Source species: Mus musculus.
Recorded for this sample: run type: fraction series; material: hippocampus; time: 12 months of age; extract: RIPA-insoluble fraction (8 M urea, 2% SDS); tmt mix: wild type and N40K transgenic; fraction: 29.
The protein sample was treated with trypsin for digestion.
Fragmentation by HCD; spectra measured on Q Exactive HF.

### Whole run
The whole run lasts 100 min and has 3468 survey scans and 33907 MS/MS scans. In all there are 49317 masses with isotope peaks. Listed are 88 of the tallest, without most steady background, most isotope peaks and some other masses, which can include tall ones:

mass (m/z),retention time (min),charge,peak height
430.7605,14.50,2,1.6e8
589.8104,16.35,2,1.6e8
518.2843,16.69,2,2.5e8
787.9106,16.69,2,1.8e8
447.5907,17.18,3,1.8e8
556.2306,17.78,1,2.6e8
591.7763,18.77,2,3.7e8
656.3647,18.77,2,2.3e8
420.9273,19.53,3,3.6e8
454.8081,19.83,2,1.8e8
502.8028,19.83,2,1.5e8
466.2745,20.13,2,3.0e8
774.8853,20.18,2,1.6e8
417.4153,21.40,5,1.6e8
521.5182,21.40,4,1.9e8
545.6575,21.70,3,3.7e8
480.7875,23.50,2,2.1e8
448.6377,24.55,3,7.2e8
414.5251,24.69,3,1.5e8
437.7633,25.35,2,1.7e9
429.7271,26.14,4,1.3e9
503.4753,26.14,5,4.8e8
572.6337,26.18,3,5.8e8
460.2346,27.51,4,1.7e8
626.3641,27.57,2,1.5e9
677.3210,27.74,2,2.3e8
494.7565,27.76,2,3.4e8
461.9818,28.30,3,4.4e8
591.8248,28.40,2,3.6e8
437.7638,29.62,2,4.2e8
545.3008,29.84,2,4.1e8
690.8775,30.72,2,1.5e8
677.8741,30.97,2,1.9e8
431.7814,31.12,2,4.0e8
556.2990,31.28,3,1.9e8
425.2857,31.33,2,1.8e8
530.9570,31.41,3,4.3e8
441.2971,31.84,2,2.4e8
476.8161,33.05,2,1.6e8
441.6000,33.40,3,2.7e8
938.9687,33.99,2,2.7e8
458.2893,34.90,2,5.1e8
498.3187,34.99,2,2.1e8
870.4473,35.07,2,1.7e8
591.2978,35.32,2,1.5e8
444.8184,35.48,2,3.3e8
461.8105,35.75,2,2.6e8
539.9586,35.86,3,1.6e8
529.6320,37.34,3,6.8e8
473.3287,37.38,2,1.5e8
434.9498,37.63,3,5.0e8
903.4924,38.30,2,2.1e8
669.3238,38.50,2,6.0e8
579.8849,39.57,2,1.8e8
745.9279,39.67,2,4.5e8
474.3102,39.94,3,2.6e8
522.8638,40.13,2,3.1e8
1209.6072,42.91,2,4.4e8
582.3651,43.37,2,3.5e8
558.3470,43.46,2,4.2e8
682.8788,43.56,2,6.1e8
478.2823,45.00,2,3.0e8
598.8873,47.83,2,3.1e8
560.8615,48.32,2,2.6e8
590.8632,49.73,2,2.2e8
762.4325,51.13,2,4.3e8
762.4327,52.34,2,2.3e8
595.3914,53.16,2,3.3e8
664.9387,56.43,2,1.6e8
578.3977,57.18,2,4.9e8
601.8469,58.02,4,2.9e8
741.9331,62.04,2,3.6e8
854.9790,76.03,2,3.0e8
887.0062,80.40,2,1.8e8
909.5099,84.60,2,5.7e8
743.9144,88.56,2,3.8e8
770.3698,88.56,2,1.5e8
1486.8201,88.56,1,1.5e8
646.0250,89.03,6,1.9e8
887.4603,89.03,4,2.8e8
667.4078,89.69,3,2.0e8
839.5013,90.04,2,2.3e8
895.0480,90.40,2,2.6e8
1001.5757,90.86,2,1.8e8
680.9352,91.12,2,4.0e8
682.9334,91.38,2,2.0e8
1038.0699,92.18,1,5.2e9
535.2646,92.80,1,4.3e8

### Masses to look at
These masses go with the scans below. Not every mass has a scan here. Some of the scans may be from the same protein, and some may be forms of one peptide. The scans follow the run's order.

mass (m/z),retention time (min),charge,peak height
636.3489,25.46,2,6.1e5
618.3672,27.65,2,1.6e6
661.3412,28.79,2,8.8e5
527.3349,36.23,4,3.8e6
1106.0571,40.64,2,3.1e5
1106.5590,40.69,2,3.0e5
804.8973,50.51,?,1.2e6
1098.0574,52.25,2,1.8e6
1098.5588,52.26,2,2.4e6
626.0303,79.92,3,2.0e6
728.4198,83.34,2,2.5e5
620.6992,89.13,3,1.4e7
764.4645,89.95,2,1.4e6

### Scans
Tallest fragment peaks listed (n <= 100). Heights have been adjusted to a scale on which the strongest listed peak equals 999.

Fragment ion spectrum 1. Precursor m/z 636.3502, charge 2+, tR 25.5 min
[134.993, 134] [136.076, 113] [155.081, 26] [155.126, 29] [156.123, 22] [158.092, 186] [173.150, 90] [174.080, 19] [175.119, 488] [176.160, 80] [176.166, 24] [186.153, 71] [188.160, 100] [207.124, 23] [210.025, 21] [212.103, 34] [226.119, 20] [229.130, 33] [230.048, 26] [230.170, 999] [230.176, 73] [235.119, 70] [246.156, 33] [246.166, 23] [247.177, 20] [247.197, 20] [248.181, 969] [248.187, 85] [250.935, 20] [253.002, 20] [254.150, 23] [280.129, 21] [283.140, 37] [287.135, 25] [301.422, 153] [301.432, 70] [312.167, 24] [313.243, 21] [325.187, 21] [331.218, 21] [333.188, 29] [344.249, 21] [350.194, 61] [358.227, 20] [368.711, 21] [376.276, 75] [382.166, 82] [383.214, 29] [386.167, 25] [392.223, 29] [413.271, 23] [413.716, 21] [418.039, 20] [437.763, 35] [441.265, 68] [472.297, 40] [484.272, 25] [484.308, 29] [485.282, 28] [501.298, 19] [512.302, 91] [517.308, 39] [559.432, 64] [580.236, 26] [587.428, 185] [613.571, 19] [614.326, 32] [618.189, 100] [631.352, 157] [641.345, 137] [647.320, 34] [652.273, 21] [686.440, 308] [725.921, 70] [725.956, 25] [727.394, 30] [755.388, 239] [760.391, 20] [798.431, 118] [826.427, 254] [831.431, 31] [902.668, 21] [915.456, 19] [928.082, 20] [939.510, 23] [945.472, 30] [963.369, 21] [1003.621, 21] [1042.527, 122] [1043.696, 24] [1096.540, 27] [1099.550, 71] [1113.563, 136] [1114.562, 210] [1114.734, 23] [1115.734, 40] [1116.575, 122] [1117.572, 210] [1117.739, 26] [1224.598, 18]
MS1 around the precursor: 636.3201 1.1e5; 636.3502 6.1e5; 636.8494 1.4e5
Assignment: (tmt)-PNAENAISAR (prob. 99%)
Source protein: Putative phospholipase B-like 2 (Plbd2, Q3TCN2)
Annotated peaks:
ion	m/z
y1-NH3	158.092
y1	175.119
y2-NH3	229.130
tag ion	230.170
y2	246.156
y3	333.188
int AENA	386.167
a2	413.271
b2	441.265
a3	484.308
b3	512.302
y5	517.308
y6-NH3	614.326
y6	631.352
b4	641.345
a5	727.394
b5	755.388
y7	760.391
a6	798.431
b6	826.427
y8	831.431
b7	939.510
y9	945.472

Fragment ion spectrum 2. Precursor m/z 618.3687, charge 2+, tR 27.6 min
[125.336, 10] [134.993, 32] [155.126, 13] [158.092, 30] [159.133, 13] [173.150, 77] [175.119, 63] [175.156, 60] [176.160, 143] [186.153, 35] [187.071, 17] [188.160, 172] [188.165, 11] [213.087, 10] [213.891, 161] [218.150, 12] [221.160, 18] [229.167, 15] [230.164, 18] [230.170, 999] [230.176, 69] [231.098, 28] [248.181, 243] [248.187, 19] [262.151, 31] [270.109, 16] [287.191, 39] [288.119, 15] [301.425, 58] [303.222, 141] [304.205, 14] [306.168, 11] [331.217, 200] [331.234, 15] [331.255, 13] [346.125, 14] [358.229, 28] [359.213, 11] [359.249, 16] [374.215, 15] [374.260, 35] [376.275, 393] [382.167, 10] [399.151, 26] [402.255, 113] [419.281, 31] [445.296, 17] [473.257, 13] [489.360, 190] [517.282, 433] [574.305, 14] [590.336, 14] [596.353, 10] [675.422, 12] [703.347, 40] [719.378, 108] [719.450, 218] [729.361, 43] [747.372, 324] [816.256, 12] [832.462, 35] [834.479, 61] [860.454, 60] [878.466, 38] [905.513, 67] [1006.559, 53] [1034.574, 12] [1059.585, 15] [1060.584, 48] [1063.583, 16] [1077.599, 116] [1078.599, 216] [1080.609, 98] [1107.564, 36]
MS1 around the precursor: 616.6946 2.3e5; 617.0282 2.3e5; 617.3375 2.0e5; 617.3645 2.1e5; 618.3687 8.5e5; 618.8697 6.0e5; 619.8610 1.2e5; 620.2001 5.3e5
Assignment: (tmt)-TADTEIK(tmt) (prob. 95%)
Source protein: PR domain zinc finger protein 2 (Prdm2, A2A7B5)
Annotated peaks:
ion	m/z
tag ion	230.170
int ADT-H2O	270.109
int ADT	288.119
a1	303.222
b1	331.217
int DTE	346.125
y1-NH3	359.249
a2	374.260
y1	376.275
b2	402.255
y2	489.360
b3	517.282
a5	719.378
y4	719.450
b5-H2O	729.361
b5	747.372
a6	832.462
y5	834.479
b6	860.454
y6	905.513

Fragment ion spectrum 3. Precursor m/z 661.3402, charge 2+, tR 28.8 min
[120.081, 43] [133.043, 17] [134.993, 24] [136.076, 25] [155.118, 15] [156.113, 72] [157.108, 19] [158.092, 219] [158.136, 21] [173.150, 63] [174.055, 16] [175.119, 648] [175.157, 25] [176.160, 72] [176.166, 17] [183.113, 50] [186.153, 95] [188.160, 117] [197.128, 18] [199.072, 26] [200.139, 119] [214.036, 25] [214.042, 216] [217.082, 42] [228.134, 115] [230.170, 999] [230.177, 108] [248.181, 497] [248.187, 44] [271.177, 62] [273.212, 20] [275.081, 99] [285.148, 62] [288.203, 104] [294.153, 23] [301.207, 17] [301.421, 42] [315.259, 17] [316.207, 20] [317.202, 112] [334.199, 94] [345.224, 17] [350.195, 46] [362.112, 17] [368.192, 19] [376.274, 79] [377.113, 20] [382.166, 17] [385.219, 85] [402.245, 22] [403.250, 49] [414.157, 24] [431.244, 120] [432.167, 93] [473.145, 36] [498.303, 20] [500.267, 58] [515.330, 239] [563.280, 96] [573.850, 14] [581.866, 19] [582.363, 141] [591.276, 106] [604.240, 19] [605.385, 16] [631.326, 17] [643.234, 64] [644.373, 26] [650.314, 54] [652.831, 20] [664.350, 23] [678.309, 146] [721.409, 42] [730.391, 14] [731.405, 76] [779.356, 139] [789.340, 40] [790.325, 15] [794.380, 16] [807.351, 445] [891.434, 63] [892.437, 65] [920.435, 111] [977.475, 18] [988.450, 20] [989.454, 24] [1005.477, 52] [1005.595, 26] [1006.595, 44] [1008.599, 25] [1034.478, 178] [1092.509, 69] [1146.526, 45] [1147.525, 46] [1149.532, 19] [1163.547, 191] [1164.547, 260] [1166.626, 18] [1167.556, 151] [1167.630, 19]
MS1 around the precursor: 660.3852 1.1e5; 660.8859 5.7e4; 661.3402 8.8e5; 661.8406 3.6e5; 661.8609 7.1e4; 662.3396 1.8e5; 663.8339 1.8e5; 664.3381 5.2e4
Assignment: (tmt)-SNC(cam)SELNLR (prob. 99%)
Source protein: Tomoregulin-1 (Tmeff1, Q6PFE7)
Annotated peaks:
ion	m/z
Imm-C(cam)	133.043
y1-H2O	157.108
y1-NH3	158.092
y1	175.119
tag ion	230.170
y2-NH3	271.177
y2	288.203
b1	317.202
int NC(cam)S	362.112
int C(cam)SE	377.113
y3-NH3	385.219
y3	402.245
a2	403.250
b2	431.244
y4-NH3	498.303
y4	515.330
a3	563.280
b3	591.276
y5	644.373
a4	650.314
precursor-NH3++	652.831
b4	678.309
y6	731.405
a5	779.356
b5-H2O	789.340
b5-NH3	790.325
b5	807.351
y7	891.434
a6	892.437
b6	920.435
y8-NH3	988.450
y8-NH3 iso1	989.454
y8	1005.477
b7	1034.478

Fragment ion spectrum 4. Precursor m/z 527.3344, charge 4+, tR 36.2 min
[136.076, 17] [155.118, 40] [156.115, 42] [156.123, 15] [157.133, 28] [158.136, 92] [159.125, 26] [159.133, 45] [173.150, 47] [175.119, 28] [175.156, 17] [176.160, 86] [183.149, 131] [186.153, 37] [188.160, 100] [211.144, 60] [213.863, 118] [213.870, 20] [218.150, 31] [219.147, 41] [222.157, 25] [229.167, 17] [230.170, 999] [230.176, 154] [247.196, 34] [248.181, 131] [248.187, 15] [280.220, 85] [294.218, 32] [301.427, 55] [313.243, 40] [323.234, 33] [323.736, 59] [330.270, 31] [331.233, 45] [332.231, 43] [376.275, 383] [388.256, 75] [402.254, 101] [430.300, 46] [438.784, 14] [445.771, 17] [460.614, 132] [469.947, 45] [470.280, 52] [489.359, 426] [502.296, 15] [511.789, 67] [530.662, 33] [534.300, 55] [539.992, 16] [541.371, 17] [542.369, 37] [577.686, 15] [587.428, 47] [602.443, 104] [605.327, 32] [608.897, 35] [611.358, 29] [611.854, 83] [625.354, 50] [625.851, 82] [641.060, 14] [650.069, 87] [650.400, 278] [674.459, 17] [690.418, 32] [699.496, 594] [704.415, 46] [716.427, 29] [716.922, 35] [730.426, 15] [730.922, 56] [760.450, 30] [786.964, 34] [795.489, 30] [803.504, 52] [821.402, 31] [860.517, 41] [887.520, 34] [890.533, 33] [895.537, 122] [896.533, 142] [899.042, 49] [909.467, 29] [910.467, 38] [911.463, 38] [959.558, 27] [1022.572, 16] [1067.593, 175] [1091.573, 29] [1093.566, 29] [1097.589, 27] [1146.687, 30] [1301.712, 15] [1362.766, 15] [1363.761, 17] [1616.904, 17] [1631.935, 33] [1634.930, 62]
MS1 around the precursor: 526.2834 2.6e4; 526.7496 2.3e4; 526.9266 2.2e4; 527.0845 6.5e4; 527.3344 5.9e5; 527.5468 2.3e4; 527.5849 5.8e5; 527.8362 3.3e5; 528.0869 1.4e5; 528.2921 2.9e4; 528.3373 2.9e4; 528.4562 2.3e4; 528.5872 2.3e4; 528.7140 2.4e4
Assignment: (tmt)-K(tmt)SESC(cam)K(tmt)PILK(tmt) (prob. 99%)
Source protein: Syntaxin-binding protein 5-like (Stxbp5l, Q5DQR4)
Annotated peaks:
ion	m/z
tag ion	230.170
b1++	294.218
y1	376.275
b3++	402.254
b4++	445.771
b6+++	469.947
b6+++ iso1	470.280
y2	489.359
b7+++	502.296
b8+++	539.992
b9+++	577.686
b1	587.428
y3	602.443
int SC(cam)K(tmt)	605.327
y6++	608.897
b2	674.459
y4	699.496
b6++	704.415
y9++	760.450
b3	803.504
b4	890.533

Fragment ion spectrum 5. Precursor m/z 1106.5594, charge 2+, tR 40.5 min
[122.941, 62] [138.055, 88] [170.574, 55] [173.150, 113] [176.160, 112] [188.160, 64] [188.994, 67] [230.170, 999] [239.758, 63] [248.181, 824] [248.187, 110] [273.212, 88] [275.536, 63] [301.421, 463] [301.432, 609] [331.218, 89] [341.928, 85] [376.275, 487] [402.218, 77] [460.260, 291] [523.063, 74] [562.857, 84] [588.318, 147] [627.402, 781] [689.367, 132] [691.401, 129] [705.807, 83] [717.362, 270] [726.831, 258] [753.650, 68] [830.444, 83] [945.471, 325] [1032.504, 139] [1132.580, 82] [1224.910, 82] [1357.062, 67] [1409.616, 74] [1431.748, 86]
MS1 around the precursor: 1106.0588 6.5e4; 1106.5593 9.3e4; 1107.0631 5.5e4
Assignment: (tmt)-TEQELDSVQC(cam)TPM(ox)AK(tmt) with an M+1 precursor (prob. 80%); alternatively (tmt)-TEQELDSVQC(cam)TP(ox)MAK(tmt) with an M+1 precursor (prob. 20%)
Source protein: Nucleus accumbens-associated protein 1 (Nacc1, Q7TSZ8)
Annotated peaks for the first candidate:
ion	m/z
tag ion	230.170
b1	331.218
y1	376.275
b2	460.260
b3	588.318
y4-CH4SO	627.402
a4	689.367
y4	691.401
b4	717.362
b5	830.444
b6	945.471
b7	1032.504

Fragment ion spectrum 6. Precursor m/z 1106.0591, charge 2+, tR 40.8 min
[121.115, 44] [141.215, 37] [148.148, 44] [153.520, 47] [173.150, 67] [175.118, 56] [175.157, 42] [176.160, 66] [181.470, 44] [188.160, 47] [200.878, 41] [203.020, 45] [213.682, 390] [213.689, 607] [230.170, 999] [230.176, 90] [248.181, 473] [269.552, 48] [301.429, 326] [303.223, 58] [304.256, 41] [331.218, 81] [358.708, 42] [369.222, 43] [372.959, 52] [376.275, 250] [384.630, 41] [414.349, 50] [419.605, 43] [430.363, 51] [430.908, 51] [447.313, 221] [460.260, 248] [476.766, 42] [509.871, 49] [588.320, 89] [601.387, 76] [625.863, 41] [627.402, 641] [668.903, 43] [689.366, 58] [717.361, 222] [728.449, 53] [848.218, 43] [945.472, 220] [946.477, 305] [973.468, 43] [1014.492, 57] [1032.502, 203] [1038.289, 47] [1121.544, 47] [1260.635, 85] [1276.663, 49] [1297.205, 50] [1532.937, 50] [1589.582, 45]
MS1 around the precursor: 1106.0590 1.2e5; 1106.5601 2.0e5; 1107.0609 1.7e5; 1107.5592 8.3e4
Assignment: (tmt)-TEQELDSVQC(cam)TPM(ox)AK(tmt) (prob. 99%)
Source protein: Nucleus accumbens-associated protein 1 (Nacc1, Q7TSZ8)
Annotated peaks:
ion	m/z
tag ion	230.170
a1	303.223
b1	331.218
y1	376.275
y2	447.313
b2	460.260
b3	588.320
y4-CH4SO	627.402
a4	689.366
b4	717.361
y5-CH4SO	728.449
b6	945.472
b7-H2O	1014.492
b7	1032.502

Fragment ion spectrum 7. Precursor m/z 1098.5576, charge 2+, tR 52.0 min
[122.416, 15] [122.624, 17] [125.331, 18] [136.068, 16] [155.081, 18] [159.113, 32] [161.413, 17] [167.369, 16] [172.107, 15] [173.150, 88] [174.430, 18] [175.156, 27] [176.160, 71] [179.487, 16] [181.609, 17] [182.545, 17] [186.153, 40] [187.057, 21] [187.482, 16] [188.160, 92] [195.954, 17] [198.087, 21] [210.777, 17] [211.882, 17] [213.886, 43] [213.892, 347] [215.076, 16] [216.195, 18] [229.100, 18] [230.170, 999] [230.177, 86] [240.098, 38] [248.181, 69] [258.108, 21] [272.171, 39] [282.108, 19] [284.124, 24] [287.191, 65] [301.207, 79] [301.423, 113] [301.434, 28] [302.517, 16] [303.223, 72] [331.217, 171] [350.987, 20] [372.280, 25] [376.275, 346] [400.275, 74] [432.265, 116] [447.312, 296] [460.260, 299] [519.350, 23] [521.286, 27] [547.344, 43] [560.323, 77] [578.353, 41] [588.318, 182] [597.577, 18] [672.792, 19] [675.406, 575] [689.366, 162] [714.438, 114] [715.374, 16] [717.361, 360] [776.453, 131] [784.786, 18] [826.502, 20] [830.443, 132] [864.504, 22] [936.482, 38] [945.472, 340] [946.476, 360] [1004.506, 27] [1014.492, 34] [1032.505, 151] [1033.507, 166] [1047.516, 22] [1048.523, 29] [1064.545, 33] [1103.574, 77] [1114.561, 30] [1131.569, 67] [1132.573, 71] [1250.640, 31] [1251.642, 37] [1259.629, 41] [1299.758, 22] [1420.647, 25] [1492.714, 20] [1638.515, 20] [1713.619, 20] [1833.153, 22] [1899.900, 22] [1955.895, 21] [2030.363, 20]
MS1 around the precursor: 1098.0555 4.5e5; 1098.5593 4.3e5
Assignment: (tmt)-TEQELDSVQC(cam)TPMAK(tmt) with an M+1 precursor (prob. 99%)
Source protein: Nucleus accumbens-associated protein 1 (Nacc1, Q7TSZ8)
Annotated peaks:
ion	m/z
int PM	229.100
tag ion	230.170
int EQ-H2O	240.098
int EQ	258.108
a1	303.223
b1	331.217
y1	376.275
a2	432.265
y2	447.312
b2	460.260
a3	560.323
y3	578.353
b3	588.318
y4	675.406
a4	689.366
b4	717.361
y5	776.453
b5	830.443
y6	936.482
b6	945.472
b6 iso1	946.476
a7	1004.506
b7-H2O	1014.492
b7	1032.505
b7 iso1	1033.507
y7-NH3	1047.516
y7-NH3 iso1	1048.523
y7	1064.545
a8	1103.574
b8	1131.569
b8 iso1	1132.573
y9	1250.640
y9 iso1	1251.642
b9	1259.629

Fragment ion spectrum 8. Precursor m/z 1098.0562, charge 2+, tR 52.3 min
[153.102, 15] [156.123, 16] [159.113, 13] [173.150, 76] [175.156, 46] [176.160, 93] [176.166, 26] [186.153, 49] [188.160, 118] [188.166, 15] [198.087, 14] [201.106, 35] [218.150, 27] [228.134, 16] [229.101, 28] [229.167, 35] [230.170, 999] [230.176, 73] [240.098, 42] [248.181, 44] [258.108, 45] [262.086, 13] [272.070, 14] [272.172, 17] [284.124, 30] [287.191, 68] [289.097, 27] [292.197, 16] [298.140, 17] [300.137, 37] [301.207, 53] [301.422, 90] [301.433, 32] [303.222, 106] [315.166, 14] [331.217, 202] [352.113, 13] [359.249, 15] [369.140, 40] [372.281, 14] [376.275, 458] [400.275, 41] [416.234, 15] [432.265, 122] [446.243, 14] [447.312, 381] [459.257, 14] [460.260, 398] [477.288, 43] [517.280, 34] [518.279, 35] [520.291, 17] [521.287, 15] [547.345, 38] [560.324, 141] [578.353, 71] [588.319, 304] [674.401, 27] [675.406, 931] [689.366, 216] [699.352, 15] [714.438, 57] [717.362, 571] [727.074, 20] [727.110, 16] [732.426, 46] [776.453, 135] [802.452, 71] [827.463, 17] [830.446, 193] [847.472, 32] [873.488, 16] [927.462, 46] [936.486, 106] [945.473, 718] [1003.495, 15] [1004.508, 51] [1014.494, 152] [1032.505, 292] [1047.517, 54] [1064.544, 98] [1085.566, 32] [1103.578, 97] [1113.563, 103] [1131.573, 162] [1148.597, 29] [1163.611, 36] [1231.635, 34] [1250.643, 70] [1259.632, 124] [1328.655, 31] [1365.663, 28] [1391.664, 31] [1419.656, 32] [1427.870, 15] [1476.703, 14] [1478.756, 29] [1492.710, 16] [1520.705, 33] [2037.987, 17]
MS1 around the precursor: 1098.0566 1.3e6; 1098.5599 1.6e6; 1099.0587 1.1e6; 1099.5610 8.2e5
Relative to scan 6, this peptide measures about 16.01 Da lighter. Shared peaks include that scan's b1, b2, b3, b4, b6, b7, y1 and y2.
Assignment: (tmt)-TEQELDSVQC(cam)TPMAK(tmt) (prob. 99%)
Source protein: Nucleus accumbens-associated protein 1 (Nacc1, Q7TSZ8)
Annotated peaks:
ion	m/z
int PM-CO	201.106
int VQ	228.134
int PM	229.101
tag ion	230.170
int EQ-H2O	240.098
int EQ	258.108
int C(cam)T	262.086
int QC(cam)	289.097
int PMA	300.137
a1	303.222
int SVQ	315.166
b1	331.217
y1-NH3	359.249
y1	376.275
a2	432.265
y2	447.312
b2	460.260
a3	560.324
y3	578.353
b3	588.319
y4	675.406
a4	689.366
b4-H2O	699.352
b4	717.362
y5	776.453
a5	802.452
b5	830.446
b6-H2O	927.462
y6	936.486
b6	945.473
a7	1004.508
b7-H2O	1014.494
b7	1032.505
y7-NH3	1047.517
y7	1064.544
a8	1103.578
b8-H2O	1113.563
b8	1131.573
y8	1163.611
a9	1231.635
y9	1250.643
b9	1259.632
y10	1365.663
a10	1391.664
b10	1419.656
y11	1478.756
a11	1492.710
b11	1520.705

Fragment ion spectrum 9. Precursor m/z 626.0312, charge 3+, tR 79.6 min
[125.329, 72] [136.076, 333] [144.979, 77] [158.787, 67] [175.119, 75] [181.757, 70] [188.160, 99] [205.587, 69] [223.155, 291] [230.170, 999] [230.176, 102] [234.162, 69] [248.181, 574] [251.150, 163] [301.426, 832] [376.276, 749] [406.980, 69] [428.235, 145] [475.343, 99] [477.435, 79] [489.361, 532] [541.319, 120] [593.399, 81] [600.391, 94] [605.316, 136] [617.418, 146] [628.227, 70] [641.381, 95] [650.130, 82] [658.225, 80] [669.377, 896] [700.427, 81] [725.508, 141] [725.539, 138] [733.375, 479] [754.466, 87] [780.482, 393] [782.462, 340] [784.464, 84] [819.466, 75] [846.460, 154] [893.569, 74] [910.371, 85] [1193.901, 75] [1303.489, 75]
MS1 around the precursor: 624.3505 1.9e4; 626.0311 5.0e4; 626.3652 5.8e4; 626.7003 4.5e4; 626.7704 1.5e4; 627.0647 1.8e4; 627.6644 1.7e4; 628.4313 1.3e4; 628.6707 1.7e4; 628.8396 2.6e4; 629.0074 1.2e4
Assignment: (tmt)-M(ox)DLQLHIYQLK(tmt) (prob. 99%)
Source protein: Calcium-dependent secretion activator 1 (Cadps, Q80TJ1)
Annotated peaks:
ion	m/z
Imm-Y	136.076
tag ion	230.170
y1	376.276
b2-CH4SO	428.235
y2	489.361
b3-CH4SO	541.319
y3-NH3	600.391
b3	605.316
y3	617.418
b4-CH4SO	669.377
b4	733.375
y4	780.482
b5-CH4SO	782.462
b5	846.460
y5	893.569

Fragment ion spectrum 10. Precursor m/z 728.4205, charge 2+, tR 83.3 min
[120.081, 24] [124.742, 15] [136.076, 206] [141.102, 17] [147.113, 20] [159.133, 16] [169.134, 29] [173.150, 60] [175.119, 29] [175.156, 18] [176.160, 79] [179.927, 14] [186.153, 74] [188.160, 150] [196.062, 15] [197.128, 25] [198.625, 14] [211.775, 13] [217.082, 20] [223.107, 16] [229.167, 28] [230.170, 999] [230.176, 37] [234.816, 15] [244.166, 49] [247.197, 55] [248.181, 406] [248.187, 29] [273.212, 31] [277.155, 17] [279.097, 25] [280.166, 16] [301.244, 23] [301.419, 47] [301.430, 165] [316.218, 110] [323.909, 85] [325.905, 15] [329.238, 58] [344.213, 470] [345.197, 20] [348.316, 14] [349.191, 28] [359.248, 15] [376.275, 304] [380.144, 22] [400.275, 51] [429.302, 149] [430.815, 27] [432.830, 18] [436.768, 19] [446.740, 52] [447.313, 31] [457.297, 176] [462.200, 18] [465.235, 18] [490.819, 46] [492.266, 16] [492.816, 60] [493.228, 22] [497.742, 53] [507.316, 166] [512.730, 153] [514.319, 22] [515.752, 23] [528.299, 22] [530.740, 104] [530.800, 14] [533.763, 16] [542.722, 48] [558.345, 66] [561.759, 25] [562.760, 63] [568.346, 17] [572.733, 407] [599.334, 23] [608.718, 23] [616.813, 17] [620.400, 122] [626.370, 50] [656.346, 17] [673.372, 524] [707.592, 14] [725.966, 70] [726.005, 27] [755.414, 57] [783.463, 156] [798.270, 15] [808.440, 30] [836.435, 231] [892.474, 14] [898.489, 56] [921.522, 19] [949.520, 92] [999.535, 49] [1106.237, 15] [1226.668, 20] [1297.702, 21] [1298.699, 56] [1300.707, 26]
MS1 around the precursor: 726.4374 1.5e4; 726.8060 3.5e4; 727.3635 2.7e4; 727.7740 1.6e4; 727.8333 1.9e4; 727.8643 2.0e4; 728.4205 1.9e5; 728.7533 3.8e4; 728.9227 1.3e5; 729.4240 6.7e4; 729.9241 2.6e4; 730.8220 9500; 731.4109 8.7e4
Assignment: (tmt)-VQLVS(ph)IMK(tmt) (prob. 35%)
Source protein: Neurochondrin (Ncdn, Q9Z0E0), if the peptide is right
Annotated peaks:
ion	m/z
tag ion	230.170
a1	301.244
b1	329.238
y1-NH3	359.248
y1	376.275
a2	429.302
b2	457.297
y2	507.316
y3	620.400

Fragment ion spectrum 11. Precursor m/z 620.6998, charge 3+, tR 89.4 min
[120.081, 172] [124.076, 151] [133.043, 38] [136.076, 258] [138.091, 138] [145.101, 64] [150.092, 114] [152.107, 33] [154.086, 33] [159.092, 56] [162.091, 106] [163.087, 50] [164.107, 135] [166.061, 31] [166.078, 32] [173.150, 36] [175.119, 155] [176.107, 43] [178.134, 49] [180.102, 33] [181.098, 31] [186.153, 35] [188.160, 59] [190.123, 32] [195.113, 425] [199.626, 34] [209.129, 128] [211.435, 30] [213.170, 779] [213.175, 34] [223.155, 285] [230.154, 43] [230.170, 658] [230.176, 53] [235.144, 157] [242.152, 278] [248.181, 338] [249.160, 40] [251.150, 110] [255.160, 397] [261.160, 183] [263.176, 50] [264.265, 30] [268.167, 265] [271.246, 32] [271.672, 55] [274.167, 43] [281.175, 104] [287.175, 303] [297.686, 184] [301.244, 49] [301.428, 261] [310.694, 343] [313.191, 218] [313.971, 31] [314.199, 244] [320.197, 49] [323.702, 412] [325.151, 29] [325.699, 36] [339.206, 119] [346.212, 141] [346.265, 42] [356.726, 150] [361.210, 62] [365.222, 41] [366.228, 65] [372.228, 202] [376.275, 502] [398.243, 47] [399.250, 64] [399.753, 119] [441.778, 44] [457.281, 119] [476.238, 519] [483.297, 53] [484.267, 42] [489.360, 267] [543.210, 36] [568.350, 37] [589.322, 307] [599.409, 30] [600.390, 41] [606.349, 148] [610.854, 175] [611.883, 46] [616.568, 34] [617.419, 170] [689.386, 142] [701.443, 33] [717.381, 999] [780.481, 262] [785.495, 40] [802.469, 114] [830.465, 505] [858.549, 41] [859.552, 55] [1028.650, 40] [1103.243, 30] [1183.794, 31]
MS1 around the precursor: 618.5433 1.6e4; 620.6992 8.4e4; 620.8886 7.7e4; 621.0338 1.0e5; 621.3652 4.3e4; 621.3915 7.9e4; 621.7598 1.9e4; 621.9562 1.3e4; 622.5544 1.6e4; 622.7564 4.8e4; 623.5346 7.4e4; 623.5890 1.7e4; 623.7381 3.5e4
Against scan 9, this peptide measures about 15.99 Da lighter. Shared peaks include that scan's y1, y2, y3 and y4. Shifted by that mass: scan 9's b3 to 589.322, b4 to 717.381, b5 to 830.465.
Assignment: (tmt)-MDLQLHIYQLK(tmt) (prob. 99%)
Source protein: Calcium-dependent secretion activator 1 (Cadps, Q80TJ1)
Annotated peaks:
ion	m/z
Imm-Y	136.076
tag ion	230.170
b1	361.210
y1	376.275
b2	476.238
b6++	484.267
y2	489.360
b3	589.322
y3-H2O	599.409
y3-NH3	600.390
y3	617.419
a4	689.386
b4	717.381
y4	780.481
a5	802.469
b5	830.465

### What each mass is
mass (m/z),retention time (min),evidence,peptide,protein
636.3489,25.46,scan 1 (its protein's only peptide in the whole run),(tmt)-PNAENAISAR,Plbd2 (rests on one peptide)
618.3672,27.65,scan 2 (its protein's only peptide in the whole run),(tmt)-TADTEIK(tmt),Prdm2 (rests on one peptide)
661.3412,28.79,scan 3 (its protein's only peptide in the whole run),(tmt)-SNC(cam)SELNLR,Tmeff1 (rests on one peptide)
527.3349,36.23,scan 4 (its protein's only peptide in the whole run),(tmt)-K(tmt)SESC(cam)K(tmt)PILK(tmt),Stxbp5l (rests on one peptide)
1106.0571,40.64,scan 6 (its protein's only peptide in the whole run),(tmt)-TEQELDSVQC(cam)TPM(ox)AK(tmt),Nacc1 (rests on one peptide)
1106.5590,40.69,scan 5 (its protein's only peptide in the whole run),(tmt)-TEQELDSVQC(cam)TPM(ox)AK(tmt) with an M+1 precursor (site uncertain),Nacc1 (rests on one peptide)
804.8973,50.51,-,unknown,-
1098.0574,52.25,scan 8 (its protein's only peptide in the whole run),(tmt)-TEQELDSVQC(cam)TPMAK(tmt),Nacc1 (rests on one peptide)
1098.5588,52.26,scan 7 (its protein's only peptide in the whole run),(tmt)-TEQELDSVQC(cam)TPMAK(tmt) with an M+1 precursor,Nacc1 (rests on one peptide)
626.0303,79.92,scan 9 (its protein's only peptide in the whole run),(tmt)-M(ox)DLQLHIYQLK(tmt),Cadps (rests on one peptide)
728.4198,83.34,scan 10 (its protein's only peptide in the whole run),(tmt)-VQLVS(ph)IMK(tmt) (only a guess),"Ncdn, if the peptide is right (rests on one peptide)"
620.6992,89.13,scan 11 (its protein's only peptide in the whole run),(tmt)-MDLQLHIYQLK(tmt),Cadps (rests on one peptide)
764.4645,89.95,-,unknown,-